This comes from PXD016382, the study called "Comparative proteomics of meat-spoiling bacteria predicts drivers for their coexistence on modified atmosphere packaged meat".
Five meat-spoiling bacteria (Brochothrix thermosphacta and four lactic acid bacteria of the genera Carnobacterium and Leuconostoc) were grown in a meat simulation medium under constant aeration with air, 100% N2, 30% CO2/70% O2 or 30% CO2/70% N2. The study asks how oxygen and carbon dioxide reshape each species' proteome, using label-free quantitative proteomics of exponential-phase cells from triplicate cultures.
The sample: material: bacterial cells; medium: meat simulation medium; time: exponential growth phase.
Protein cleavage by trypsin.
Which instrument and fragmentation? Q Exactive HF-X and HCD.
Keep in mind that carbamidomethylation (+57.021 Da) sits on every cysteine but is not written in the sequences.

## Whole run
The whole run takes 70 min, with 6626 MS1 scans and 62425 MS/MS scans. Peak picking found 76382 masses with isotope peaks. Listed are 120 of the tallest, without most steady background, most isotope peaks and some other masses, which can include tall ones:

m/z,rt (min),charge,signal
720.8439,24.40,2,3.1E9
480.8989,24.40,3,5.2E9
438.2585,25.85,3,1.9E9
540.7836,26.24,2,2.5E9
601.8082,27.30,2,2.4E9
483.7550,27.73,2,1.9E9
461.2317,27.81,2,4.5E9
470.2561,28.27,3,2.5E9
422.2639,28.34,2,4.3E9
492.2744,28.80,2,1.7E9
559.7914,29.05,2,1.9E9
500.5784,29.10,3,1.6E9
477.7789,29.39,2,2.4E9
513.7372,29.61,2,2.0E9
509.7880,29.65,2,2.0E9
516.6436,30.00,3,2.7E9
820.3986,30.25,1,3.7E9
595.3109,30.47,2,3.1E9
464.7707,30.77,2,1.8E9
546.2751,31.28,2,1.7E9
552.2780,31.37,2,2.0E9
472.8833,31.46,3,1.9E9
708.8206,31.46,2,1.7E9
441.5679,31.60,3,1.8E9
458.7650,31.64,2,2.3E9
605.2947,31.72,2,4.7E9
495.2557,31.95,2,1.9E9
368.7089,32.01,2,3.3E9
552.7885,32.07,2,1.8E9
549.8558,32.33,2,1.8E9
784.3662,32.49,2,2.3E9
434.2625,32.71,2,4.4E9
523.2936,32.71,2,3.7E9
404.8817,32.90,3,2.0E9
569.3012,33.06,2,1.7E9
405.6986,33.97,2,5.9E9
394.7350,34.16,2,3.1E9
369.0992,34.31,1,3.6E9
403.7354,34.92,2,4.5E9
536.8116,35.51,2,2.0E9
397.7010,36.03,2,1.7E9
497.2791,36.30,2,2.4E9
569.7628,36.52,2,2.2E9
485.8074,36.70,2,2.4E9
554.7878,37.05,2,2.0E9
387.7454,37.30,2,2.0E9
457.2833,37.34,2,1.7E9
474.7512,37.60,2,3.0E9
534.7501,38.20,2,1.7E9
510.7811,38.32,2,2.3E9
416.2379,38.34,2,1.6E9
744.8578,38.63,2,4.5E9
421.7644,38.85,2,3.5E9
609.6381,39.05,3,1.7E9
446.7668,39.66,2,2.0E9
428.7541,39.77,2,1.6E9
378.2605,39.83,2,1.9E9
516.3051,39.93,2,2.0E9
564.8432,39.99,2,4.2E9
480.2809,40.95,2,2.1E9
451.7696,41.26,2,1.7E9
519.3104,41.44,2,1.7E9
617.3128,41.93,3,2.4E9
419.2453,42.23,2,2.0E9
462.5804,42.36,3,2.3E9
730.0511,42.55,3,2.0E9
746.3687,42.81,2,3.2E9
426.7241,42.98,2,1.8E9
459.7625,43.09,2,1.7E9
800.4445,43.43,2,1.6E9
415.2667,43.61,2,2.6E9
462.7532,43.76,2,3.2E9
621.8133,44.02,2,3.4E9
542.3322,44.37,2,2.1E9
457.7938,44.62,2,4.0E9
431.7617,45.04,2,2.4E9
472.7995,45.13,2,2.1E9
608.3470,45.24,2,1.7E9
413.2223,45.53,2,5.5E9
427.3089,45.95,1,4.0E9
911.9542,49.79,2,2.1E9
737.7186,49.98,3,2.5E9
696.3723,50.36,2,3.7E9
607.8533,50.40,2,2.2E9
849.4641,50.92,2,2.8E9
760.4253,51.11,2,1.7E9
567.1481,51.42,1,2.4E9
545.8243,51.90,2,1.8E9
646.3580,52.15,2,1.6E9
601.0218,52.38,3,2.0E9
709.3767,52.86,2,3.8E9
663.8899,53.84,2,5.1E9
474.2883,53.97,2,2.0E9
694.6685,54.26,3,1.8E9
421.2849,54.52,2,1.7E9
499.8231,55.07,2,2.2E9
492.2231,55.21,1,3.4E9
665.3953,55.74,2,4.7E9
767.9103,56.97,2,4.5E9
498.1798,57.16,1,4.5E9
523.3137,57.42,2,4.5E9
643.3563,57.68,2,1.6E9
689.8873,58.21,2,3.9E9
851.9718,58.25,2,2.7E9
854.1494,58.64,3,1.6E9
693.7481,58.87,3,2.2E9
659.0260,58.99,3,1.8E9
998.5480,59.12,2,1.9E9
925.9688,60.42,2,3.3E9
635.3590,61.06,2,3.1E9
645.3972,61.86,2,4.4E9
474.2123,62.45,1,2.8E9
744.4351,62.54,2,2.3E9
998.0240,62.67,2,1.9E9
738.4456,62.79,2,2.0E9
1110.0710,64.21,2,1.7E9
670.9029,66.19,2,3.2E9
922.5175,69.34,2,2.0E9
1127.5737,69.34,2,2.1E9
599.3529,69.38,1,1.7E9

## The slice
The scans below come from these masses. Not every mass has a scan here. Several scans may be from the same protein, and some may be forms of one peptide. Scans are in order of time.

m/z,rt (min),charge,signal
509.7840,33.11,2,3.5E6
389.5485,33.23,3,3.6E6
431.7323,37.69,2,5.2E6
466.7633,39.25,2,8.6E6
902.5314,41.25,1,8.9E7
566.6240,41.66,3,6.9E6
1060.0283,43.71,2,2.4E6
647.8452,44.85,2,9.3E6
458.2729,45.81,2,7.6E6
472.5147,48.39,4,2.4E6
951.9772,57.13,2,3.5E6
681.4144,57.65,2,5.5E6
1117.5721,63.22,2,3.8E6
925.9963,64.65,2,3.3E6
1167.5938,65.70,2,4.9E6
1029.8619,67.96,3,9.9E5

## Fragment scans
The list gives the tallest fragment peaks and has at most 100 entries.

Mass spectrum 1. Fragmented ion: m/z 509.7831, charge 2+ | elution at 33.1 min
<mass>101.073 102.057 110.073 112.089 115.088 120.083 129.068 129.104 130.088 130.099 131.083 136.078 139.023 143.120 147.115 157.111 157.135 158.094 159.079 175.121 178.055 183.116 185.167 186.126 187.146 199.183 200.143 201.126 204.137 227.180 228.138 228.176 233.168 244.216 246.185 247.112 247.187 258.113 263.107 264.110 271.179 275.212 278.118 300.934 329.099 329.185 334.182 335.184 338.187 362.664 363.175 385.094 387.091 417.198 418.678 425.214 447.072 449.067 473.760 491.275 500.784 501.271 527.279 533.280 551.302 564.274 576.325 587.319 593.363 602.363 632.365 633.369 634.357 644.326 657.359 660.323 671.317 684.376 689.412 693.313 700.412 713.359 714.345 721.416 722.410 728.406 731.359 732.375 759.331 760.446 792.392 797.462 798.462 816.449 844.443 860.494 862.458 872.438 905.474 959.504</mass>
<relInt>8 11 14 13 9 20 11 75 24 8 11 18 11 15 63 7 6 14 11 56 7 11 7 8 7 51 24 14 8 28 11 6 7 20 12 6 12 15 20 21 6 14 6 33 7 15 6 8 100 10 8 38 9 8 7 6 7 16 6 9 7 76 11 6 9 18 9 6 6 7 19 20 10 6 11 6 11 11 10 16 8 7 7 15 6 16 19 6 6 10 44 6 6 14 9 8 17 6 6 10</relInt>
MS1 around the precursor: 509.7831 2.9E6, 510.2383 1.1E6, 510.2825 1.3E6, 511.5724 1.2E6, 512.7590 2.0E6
Likeliest peptide: RMENLSIR (0.90)
Protein: ABC transporter ATP-binding protein (RAK27_02125, A0AAW9JZ84)
Fragment annotation:
- imm E, 102.057
- imm R-NH3, 112.089
- y1-H2O, 157.111
- y1-NH3, 158.094
- y1, 175.121
- y2-NH3, 271.179
- b3, 417.198
- precursor-H2O^2+, 500.784
- precursor-NH3^2+, 501.271
- y5, 602.363
- b5, 644.326
- b6-H2O, 713.359
- b6, 731.359
- a7, 816.449
- b7, 844.443
- y7, 862.458

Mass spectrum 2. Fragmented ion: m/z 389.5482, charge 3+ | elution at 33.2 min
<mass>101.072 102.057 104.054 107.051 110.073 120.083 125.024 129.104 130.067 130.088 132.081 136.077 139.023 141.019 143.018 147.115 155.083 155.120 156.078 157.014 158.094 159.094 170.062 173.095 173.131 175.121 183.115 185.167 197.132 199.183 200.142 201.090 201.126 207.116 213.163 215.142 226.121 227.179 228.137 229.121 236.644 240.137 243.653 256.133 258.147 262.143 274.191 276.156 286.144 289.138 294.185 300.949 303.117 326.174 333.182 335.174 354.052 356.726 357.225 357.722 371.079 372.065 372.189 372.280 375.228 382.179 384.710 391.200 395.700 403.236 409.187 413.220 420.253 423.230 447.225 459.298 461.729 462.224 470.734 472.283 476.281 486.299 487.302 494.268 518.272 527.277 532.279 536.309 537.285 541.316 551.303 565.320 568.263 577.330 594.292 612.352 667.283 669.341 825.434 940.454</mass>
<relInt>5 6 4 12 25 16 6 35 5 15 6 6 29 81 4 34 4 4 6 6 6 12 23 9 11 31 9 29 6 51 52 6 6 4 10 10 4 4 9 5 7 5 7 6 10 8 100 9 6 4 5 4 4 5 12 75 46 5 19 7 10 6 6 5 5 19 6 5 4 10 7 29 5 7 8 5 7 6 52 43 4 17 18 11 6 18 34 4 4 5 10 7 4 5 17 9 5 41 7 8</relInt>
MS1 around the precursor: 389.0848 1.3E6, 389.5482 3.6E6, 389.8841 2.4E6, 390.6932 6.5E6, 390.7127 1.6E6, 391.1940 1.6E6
Likeliest peptide: LIDGVHEEVR (0.99)
Protein: ABC transporter ATP-binding protein (RAK27_02125, A0AAW9JZ84)
Fragment annotation:
- imm E, 102.057
- imm H, 110.073
- y1-NH3, 158.094
- y1, 175.121
- a2, 199.183
- b2, 227.179
- y2, 274.191
- internal IDG, 286.144
- y5^2+, 335.174
- y6^2+, 384.710
- y3, 403.236
- internal DGVH, 409.187
- y7^2+, 413.220
- b8^2+, 447.225
- y8-H2O^2+, 461.729
- y8-NH3^2+, 462.224
- y8^2+, 470.734
- y9-H2O^2+, 518.272
- y9^2+, 527.277
- y4, 532.279
- y5, 669.341
- y7, 825.434
- y8, 940.454

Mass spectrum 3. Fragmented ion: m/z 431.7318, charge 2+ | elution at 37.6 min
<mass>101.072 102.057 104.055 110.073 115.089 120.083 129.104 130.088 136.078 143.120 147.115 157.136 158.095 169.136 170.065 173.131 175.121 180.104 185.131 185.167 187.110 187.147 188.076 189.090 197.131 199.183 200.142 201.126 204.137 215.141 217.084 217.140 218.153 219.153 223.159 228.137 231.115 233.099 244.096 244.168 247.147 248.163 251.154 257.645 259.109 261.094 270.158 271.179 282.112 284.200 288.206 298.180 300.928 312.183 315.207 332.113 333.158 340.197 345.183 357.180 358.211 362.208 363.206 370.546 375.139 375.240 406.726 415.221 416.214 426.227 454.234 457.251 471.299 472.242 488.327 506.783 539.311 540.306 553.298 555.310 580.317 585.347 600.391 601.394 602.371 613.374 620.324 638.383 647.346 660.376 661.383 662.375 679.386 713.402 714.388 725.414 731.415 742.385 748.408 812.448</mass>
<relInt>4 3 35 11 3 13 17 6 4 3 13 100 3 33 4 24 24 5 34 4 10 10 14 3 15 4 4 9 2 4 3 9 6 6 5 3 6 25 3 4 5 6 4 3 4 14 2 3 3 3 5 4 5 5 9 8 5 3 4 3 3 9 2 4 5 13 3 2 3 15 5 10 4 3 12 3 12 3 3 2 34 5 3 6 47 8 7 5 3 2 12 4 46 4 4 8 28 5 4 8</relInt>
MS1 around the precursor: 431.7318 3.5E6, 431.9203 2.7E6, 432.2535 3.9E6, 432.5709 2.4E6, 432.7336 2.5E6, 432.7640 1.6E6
Relative to scan 1, the neutral mass is about 156.10 Da lighter. The peaks in common include that scan's y1 and y5. Moved by the same mass: that scan's b3 to 261.094 (b2 here).
Likeliest peptide: MENLSIR (0.99)
Protein: ABC transporter ATP-binding protein (RAK27_02125, A0AAW9JZ84)
Fragment annotation:
- imm E, 102.057
- imm M, 104.055
- y1-NH3, 158.095
- y1, 175.121
- a2, 233.099
- b2, 261.094
- y2-NH3, 271.179
- y2, 288.206
- internal ENL, 357.180
- y3-NH3, 358.211
- b3, 375.139
- y3, 375.240
- y4-NH3, 471.299
- y4, 488.327
- y5-NH3, 585.347
- y5, 602.371
- y6-H2O, 713.402
- y6-NH3, 714.388
- y6, 731.415
Another precursor seems to contribute: AIPVTSSVINHR (3+), giving b2 185.131, y2 312.183, y3 426.227, y4 539.311, y5 638.383, y6 725.414, y7 812.448

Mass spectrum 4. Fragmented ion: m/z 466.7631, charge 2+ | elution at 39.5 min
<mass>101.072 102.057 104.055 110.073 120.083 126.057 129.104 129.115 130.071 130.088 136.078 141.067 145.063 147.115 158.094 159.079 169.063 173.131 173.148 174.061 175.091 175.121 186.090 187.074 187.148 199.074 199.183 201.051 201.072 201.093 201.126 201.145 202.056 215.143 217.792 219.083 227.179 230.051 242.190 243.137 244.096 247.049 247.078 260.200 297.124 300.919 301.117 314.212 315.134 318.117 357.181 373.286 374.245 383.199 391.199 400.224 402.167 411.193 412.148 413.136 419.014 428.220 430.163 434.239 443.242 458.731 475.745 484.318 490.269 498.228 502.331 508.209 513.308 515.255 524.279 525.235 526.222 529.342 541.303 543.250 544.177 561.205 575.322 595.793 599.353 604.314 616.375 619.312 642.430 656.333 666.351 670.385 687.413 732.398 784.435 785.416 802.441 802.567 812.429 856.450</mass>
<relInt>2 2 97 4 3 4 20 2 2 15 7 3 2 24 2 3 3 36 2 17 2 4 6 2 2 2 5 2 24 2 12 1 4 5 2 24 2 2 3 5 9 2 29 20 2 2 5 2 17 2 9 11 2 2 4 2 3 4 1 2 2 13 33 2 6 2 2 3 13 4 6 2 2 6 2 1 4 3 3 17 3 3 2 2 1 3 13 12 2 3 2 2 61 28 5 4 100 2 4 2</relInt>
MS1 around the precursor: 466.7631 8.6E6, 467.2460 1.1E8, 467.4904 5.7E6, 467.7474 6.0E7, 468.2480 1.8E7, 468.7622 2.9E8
Likeliest peptide: SILEVSER (0.90)
Protein: Replicative DNA helicase (dnaB, A0AAW9K1Z6)
Fragment annotation:
- imm E, 102.057
- imm R, 129.115
- y1-NH3, 158.094
- a2, 173.131
- y1, 175.121
- b2, 201.126
- b3, 314.212
- y3, 391.199
- y4, 490.269
- y5, 619.312
- y6, 732.398
Another precursor seems to contribute: MDANEIIK (2+), giving y1 147.115, b2 247.078, y2 260.200, b3 318.117, y3 373.286, y4 502.331, b5 561.205, y5 616.375, y6 687.413, y7 802.441

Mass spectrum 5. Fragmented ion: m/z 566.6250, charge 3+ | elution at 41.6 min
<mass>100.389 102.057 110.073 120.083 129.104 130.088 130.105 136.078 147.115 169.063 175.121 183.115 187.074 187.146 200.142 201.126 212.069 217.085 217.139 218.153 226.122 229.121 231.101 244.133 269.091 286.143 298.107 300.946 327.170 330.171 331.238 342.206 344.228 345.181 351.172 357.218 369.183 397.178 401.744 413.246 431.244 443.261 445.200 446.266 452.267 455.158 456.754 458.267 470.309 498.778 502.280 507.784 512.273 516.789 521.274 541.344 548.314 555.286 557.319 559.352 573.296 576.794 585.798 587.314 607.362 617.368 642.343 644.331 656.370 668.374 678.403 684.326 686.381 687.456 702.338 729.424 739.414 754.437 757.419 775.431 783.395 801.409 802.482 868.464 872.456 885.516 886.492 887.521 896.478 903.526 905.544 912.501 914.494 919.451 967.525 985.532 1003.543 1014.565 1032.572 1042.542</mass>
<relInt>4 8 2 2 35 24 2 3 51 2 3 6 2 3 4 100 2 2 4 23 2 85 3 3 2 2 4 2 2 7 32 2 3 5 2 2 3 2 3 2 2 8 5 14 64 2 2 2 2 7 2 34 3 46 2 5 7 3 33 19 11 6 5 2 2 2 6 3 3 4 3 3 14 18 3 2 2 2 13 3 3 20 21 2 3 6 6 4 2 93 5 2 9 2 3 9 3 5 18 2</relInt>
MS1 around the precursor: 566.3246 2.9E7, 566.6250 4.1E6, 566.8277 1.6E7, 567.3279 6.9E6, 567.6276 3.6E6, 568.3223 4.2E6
Likeliest peptide: EGEVIEEGTHESLLR (0.90)
Protein: ABC transporter ATP-binding protein (RAK27_02125, A0AAW9JZ84)
Fragment annotation:
- a1, 102.057
- imm H, 110.073
- b2-H2O, 169.063
- y1, 175.121
- b2, 187.074
- b3-H2O, 298.107
- b4-H2O, 397.178
- y8^2+, 456.754
- y4-H2O, 470.309
- y9-H2O^2+, 512.273
- y9^2+, 521.274
- y10-H2O^2+, 576.794
- y10^2+, 585.798
- y5, 617.368
- y11^2+, 642.343
- y6, 754.437
- y8, 912.501

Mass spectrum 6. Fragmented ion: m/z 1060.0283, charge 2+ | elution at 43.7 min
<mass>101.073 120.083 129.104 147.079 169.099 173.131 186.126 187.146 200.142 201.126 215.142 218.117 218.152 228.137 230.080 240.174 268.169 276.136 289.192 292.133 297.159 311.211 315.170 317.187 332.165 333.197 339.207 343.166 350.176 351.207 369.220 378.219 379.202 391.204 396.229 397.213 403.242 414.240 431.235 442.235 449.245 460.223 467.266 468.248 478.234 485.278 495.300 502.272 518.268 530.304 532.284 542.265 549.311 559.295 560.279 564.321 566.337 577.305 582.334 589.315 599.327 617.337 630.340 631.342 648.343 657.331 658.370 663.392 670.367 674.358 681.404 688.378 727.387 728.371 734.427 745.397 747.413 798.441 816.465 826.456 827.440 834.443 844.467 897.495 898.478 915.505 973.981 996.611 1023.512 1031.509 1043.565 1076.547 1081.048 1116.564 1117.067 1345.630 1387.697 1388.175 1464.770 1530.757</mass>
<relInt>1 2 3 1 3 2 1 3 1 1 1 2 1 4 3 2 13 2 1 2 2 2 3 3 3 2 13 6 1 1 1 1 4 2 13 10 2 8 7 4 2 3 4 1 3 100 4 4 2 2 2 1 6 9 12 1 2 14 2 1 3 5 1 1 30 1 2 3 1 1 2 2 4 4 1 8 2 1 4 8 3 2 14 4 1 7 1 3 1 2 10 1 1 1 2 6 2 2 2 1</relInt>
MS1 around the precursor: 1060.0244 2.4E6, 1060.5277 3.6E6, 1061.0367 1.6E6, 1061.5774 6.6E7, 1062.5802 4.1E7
Likeliest peptide: DNIVFGKPEATDAEVEDAAK (0.90)
Protein: ABC transporter ATP-binding protein (RAK27_02125, A0AAW9JZ84)
Fragment annotation:
- imm F, 120.083
- y1-H2O, 129.104
- y2-H2O, 200.142
- y2-NH3, 201.126
- y2, 218.152
- b2, 230.080
- y3, 289.192
- a3, 315.170
- b3, 343.166
- a4, 414.240
- b4, 442.235
- y13, 1345.630
- y15, 1530.757

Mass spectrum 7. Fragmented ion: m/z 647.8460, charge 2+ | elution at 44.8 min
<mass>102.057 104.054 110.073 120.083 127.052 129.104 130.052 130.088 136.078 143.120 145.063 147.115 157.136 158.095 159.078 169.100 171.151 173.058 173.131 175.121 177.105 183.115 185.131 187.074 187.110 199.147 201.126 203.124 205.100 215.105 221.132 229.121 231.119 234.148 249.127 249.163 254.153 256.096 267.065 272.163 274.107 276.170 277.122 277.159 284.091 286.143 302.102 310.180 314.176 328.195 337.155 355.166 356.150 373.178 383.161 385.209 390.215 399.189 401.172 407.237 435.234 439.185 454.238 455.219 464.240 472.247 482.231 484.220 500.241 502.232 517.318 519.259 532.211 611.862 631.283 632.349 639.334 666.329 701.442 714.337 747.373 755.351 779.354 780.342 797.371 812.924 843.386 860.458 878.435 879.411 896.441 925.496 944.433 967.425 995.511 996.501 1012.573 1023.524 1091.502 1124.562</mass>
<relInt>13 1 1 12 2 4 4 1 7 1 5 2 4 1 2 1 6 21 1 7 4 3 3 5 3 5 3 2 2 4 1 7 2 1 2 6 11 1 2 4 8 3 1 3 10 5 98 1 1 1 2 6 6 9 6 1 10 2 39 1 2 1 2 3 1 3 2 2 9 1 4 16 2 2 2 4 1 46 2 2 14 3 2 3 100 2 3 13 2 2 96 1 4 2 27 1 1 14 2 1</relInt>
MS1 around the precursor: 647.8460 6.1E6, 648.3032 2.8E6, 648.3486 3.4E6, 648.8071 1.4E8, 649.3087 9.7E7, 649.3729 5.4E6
Likeliest peptide: ASIYIDDTAGIR (0.90)
Protein: Replicative DNA helicase (dnaB, A0AAW9K1Z6)
Fragment annotation:
- imm Y, 136.078
- y1-NH3, 158.095
- b2, 159.078
- y1, 175.121
- b3-H2O, 254.153
- b3, 272.163
- a4, 407.237
- b4, 435.234
- y5, 517.318
- y6, 632.349
- precursor-NH3^2+, 639.334
- y7, 747.373
- y8, 860.458
- y9, 1023.524
Another precursor seems to contribute: DGEVVMFENTR (2+), giving b2 173.058, y2 276.170, b3 302.102, y3 390.215, b4 401.172, b5 500.241, y4 519.259, b6 631.283, y5 666.329, y6 797.371, y7 896.441, y8 995.511, y9 1124.562

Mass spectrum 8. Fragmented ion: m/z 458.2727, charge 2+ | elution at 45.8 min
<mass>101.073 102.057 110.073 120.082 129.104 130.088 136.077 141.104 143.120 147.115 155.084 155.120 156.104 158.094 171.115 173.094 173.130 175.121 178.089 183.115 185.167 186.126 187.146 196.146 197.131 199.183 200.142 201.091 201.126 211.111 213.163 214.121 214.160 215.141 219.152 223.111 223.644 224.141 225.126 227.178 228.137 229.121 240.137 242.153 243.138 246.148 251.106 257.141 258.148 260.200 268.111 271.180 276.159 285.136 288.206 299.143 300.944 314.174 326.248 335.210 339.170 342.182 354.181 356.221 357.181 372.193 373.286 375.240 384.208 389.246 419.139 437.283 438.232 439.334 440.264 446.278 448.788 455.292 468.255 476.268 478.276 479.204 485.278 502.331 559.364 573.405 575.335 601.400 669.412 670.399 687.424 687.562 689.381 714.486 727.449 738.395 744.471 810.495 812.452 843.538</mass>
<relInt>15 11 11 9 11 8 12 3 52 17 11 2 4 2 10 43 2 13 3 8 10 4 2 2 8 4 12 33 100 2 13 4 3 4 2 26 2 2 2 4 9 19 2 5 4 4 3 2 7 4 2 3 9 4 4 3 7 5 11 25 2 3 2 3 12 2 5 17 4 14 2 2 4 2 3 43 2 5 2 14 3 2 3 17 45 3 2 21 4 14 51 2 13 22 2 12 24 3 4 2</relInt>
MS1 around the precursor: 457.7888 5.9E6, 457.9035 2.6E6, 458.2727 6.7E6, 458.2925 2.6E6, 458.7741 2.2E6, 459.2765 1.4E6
Likeliest peptide: DIQLASLR (0.99)
Protein: ABC transporter ATP-binding protein (RAK27_02125, A0AAW9JZ84)
Fragment annotation:
- imm Q, 101.073
- y1-NH3, 158.094
- y1, 175.121
- a2, 201.126
- b2-H2O, 211.111
- y4^2+, 223.644
- b2, 229.121
- y2-NH3, 271.180
- y2, 288.206
- y6-H2O^2+, 335.210
- b3-H2O, 339.170
- b3, 357.181
- y3, 375.240
- y4, 446.278
- y5, 559.364
- y6-H2O, 669.412
- y6-NH3, 670.399
- y6, 687.424
Another precursor seems to contribute: AEIVLLEK (2+), giving y1 147.115, b2 201.091, y2 276.159, b3 314.174, y3 389.246, y4 502.331, y5 601.400, y6 714.486

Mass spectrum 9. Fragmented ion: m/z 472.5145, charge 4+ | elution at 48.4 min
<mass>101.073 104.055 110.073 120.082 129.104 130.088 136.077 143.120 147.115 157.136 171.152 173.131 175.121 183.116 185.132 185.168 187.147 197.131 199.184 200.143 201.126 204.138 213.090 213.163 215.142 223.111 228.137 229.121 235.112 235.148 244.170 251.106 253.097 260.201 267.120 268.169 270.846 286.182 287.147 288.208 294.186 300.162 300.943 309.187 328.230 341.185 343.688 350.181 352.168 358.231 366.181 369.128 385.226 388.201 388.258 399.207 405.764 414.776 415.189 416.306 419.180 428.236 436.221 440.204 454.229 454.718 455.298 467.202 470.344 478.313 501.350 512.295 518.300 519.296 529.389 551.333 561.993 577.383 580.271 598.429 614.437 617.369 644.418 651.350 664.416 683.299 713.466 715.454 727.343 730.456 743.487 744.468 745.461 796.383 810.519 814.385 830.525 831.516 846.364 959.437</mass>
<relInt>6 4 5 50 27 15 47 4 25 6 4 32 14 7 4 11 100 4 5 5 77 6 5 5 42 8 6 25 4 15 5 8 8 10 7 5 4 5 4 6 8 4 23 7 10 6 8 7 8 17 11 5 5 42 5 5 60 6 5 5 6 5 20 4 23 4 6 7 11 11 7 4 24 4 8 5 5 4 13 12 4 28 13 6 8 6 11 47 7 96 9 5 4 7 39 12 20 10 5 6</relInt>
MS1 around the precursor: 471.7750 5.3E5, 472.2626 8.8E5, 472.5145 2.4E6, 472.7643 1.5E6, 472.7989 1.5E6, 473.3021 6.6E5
Likeliest peptide: LDHVDFSYVPDKPILK selected as M+1 (0.99)
Protein: ABC transporter ATP-binding protein (RAK27_02125, A0AAW9JZ84)
Fragment annotation:
- imm H, 110.073
- imm F, 120.082
- y1-H2O, 129.104
- y1-NH3, 130.088
- imm Y, 136.077
- y1, 147.115
- y3^2+, 187.147
- a2, 201.126
- b2, 229.121
- y2, 260.201
- y7^3+, 270.846
- internal PDK, 341.185
- internal DHV, 352.168
- b3, 366.181
- y7^2+, 405.764
- y8^2+, 455.298
- y4, 470.344
- internal PDKPIL, 664.416
- y6, 713.466
- y7, 810.519
- b7, 814.385
- b8-H2O, 959.437

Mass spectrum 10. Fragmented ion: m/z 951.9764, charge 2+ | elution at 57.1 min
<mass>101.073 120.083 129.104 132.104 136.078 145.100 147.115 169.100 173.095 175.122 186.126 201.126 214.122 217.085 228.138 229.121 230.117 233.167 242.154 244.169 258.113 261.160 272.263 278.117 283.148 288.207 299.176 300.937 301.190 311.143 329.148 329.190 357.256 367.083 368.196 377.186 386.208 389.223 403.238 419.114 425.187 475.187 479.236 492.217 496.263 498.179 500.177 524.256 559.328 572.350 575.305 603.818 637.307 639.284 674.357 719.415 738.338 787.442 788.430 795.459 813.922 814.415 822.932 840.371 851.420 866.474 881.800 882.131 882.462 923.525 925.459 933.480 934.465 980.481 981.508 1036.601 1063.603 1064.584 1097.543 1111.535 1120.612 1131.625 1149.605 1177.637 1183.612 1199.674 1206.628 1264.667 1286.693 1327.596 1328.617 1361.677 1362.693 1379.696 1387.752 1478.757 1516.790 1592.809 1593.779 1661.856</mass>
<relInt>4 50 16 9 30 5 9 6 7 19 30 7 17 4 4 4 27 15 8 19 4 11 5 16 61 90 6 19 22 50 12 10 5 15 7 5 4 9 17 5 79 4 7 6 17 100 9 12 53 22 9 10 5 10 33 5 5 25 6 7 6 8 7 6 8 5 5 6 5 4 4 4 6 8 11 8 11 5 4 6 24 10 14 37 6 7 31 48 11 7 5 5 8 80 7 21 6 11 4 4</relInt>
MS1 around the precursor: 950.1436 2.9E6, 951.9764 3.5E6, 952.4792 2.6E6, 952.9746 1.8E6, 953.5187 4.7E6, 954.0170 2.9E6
Likeliest peptide: FYNVDSGGIYIDGVDIR (0.99)
Protein: ABC transporter ATP-binding protein (RAK27_02125, A0AAW9JZ84)
Fragment annotation:
- imm F, 120.083
- imm Y, 136.078
- y1, 175.122
- internal NV-CO, 186.126
- internal ID-CO, 201.126
- internal NV, 214.122
- internal GGI, 228.138
- internal ID, 229.121
- internal YN, 278.117
- a2, 283.148
- y2, 288.207
- b2, 311.143
- internal NVD, 329.148
- internal YNV, 377.186
- y3-NH3, 386.208
- y3, 403.238
- b3, 425.187
- internal YNVD, 492.217
- a4, 496.263
- b4, 524.256
- y5, 559.328
- b5, 639.284
- y6, 674.357
- y7, 787.442
- b8, 840.371
- y8-NH3, 933.480
- y9, 1063.603
- y10, 1120.612
- y11, 1177.637
- y12, 1264.667
- b12-NH3, 1327.596
- y13-H2O, 1361.677
- y13, 1379.696
- y14, 1478.757
- y15, 1592.809

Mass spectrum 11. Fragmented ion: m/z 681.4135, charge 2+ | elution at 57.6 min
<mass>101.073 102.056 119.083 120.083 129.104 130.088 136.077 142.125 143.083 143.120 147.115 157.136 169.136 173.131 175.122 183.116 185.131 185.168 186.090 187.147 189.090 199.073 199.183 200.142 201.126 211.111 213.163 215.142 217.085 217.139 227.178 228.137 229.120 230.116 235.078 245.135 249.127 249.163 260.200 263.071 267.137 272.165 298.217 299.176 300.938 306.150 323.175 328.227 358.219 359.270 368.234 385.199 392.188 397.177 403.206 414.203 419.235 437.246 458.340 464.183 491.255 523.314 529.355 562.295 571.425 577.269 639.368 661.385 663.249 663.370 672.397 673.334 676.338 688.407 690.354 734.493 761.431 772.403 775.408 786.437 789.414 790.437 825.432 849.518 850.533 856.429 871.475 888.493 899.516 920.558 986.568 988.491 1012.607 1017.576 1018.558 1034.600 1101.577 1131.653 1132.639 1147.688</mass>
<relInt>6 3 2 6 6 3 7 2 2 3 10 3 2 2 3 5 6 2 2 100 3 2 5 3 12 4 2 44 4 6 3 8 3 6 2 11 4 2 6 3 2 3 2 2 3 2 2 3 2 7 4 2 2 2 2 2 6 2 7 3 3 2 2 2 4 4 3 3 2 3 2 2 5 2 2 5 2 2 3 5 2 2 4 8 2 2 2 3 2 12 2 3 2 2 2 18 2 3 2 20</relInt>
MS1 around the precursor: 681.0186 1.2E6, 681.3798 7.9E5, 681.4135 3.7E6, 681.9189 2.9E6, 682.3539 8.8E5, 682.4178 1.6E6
Likeliest peptide: TILNADYIVVLK (0.99)
Protein: ABC transporter ATP-binding protein (RAK27_02125, A0AAW9JZ84)
Fragment annotation:
- y1-H2O, 129.104
- y1-NH3, 130.088
- imm Y, 136.077
- y1, 147.115
- internal IV-CO, 185.168
- internal NA, 186.090
- a2, 187.147
- internal IL-CO, 199.183
- internal LN-CO, 200.142
- internal IV, 213.163
- b2, 215.142
- internal IL, 227.178
- internal LN, 228.137
- y2, 260.200
- internal LNA, 299.176
- b3, 328.227
- y3, 359.270
- internal DYI, 392.188
- internal LNAD, 414.203
- y4, 458.340
- internal NADY, 464.183
- internal DYIV, 491.255
- y5, 571.425
- y6, 734.493
- y7, 849.518
- y8, 920.558
- y9-NH3, 1017.576
- y9, 1034.600
- y10, 1147.688

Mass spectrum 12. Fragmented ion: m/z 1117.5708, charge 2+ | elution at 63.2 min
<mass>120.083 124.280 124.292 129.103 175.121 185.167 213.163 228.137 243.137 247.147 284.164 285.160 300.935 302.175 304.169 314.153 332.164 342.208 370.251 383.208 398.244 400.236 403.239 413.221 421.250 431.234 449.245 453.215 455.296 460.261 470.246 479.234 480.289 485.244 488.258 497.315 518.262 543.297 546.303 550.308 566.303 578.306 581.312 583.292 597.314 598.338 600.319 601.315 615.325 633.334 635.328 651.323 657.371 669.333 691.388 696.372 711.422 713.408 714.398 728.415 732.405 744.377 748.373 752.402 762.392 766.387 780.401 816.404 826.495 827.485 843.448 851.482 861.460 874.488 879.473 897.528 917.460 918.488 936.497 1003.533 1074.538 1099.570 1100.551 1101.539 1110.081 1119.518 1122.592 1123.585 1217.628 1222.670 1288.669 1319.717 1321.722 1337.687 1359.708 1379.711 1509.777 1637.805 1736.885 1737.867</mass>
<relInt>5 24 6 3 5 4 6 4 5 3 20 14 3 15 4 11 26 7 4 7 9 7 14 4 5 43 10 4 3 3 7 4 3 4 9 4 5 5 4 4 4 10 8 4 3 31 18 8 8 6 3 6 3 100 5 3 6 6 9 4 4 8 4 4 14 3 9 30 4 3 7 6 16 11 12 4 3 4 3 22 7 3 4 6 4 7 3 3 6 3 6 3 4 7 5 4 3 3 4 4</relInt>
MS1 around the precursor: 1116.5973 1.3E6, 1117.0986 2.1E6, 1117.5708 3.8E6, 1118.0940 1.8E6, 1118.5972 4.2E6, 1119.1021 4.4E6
Likeliest peptide: no peptide assigned

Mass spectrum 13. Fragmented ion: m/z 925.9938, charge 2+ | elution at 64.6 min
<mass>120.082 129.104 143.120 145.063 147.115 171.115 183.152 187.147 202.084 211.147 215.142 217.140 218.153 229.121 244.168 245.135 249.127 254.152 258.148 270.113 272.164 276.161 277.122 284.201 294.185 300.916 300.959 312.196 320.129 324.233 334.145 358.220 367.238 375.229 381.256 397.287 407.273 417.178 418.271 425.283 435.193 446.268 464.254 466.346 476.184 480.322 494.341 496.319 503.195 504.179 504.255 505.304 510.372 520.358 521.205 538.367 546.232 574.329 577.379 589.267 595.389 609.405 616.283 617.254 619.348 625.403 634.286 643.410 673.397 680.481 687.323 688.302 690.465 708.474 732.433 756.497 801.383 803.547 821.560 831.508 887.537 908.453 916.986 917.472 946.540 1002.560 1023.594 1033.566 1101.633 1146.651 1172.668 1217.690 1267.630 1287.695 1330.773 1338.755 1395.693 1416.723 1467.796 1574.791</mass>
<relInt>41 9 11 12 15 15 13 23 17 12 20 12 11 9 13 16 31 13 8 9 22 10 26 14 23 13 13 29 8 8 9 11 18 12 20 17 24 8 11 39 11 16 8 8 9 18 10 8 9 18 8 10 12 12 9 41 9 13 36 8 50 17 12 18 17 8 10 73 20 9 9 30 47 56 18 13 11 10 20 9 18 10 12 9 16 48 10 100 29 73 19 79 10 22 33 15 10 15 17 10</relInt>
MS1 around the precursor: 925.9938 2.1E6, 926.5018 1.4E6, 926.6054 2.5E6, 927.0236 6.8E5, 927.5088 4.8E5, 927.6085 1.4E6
Likeliest peptide: NSN[Deamidated]GFLAISDVLNSSIAK (0.98)
Protein: Replicative DNA helicase (dnaB, A0AAW9K1Z6)
Fragment annotation:
- imm F, 120.082
- y1-H2O, 129.104
- y1, 147.115
- b2, 202.084
- y2, 218.153
- internal AIS-H2O, 254.152
- internal AIS, 272.164
- internal N[Deamidated]GF, 320.129
- y4, 418.271
- b5-H2O, 503.195
- b5-NH3, 504.179
- y5, 505.304
- b5, 521.205
- b6-H2O, 616.283
- y6, 619.348
- b6, 634.286
- b7-H2O, 687.323
- b7-NH3, 688.302
- y7, 732.433
- b8-NH3, 801.383
- y8, 831.508
- precursor-H2O^2+, 916.986
- precursor-NH3^2+, 917.472
- y9, 946.540
- y10, 1033.566
- y11, 1146.651
- y12, 1217.690
- y13, 1330.773

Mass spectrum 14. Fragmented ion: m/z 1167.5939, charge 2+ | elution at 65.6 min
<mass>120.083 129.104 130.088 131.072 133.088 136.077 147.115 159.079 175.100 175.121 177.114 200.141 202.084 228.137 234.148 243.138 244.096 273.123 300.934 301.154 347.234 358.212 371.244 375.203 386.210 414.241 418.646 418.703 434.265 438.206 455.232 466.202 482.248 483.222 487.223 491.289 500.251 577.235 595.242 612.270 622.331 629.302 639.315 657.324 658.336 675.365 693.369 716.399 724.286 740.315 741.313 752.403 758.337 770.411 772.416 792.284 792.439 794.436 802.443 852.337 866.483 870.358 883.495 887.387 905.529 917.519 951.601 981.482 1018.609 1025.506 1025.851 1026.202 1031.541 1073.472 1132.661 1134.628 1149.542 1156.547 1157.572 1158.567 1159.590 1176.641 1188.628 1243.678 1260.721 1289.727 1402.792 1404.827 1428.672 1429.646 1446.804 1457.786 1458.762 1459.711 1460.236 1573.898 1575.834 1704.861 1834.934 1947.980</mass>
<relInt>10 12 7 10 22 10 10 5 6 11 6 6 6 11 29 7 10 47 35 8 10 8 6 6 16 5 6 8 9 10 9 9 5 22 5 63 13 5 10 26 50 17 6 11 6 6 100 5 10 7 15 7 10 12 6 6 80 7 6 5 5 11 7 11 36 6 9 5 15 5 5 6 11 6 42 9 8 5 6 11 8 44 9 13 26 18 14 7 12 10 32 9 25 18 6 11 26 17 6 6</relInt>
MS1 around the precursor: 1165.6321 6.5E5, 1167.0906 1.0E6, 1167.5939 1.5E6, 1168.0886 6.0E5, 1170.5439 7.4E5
Likeliest peptide: TGNLNEEEWQNLIVAMGSLSK selected as M+1 (0.99)
Protein: Replicative DNA helicase (dnaB, A0AAW9K1Z6)
Fragment annotation:
- y1-H2O, 129.104
- y1-NH3, 130.088
- y1, 147.115
- b2, 159.079
- internal NL-CO, 200.141
- internal NL, 228.137
- y2, 234.148
- internal NE, 244.096
- b3, 273.123
- y3, 347.234
- a4, 358.212
- b4, 386.210
- y4, 434.265
- b5-H2O, 482.248
- b5-NH3, 483.222
- y5, 491.289
- b5, 500.251
- b6-NH3, 612.270
- y6, 622.331
- b6, 629.302
- y7-H2O, 675.365
- y7, 693.369
- b7-NH3, 741.313
- b7, 758.337
- y8, 792.439
- b8-NH3, 870.358
- b8, 887.387
- y9, 905.529
- y10, 1018.609
- b9, 1073.472
- y11, 1132.661
- precursor-NH3^2+, 1158.567
- y12-NH3, 1243.678
- y12, 1260.721
- b12, 1428.672
- y13, 1446.804
- y14, 1575.834
- y17, 1947.980

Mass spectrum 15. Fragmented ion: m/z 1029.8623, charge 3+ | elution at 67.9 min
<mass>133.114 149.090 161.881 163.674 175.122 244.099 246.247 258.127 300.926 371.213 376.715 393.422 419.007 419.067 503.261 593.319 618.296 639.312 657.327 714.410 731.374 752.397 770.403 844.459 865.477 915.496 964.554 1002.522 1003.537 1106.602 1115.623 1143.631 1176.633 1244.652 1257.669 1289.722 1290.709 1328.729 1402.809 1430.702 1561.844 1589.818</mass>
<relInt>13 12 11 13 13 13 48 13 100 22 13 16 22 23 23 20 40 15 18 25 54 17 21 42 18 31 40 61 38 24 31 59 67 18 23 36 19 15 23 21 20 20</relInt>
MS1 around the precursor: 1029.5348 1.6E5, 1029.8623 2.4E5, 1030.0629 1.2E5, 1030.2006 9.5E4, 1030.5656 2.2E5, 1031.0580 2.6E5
Likeliest peptide: LIHTATDIVTQGFEEGEELSAILDQAER selected as M+2 (0.70) / LIHTATDIVTQ[Deamidated]GFEEGEELSAILDQAER selected as M+1 (0.20)
The 1 Da shift has two readings: isotope or deamidation.
Protein: Replicative DNA helicase (dnaB, A0AAW9K1Z6)
Fragment annotation (top candidate):
- y1, 175.122
- y4, 503.261
- y5, 618.296
- y6, 731.374
- b7, 752.397
- y7, 844.459
- b8, 865.477
- y8, 915.496
- b9, 964.554
- y9, 1002.522
- y10, 1115.623
- b11-NH3, 1176.633
- y11, 1244.652
- y13, 1430.702

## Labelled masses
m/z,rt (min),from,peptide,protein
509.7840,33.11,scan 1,RMENLSIR,ABC transporter ATP-binding protein (A0AAW9JZ84)
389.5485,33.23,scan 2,LIDGVHEEVR,ABC transporter ATP-binding protein (A0AAW9JZ84)
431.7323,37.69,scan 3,MENLSIR,ABC transporter ATP-binding protein (A0AAW9JZ84)
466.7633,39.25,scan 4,SILEVSER,dnaB
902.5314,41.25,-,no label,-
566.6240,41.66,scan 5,EGEVIEEGTHESLLR,ABC transporter ATP-binding protein (A0AAW9JZ84)
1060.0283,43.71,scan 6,DNIVFGKPEATDAEVEDAAK,ABC transporter ATP-binding protein (A0AAW9JZ84)
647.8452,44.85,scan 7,ASIYIDDTAGIR,dnaB
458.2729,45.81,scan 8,DIQLASLR,ABC transporter ATP-binding protein (A0AAW9JZ84)
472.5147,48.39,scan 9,LDHVDFSYVPDKPILK selected as M+1,ABC transporter ATP-binding protein (A0AAW9JZ84)
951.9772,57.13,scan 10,FYNVDSGGIYIDGVDIR,ABC transporter ATP-binding protein (A0AAW9JZ84)
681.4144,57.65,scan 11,TILNADYIVVLK,ABC transporter ATP-binding protein (A0AAW9JZ84)
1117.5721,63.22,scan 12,no label,-
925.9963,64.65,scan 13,NSN[Deamidated]GFLAISDVLNSSIAK,dnaB
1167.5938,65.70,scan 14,TGNLNEEEWQNLIVAMGSLSK selected as M+1,dnaB
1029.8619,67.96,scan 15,LIHTATDIVTQGFEEGEELSAILDQAER selected as M+2 (uncertain),dnaB

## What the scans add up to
- Scans 1, 2, 3, 5, 6, 8, 9, 10 and 11: 9 peptides of ABC transporter ATP-binding protein (RAK27_02125, A0AAW9JZ84). These scans cover residues 111-118, 343-368, 400-424, 443-462 and 548-574 of its 590 residues.
- Scans 4, 7, 13, 14 and 15: 5 peptides of Replicative DNA helicase (dnaB, A0AAW9K1Z6). These scans cover residues 119-154, 156-173 and 266-298 of its 462 residues.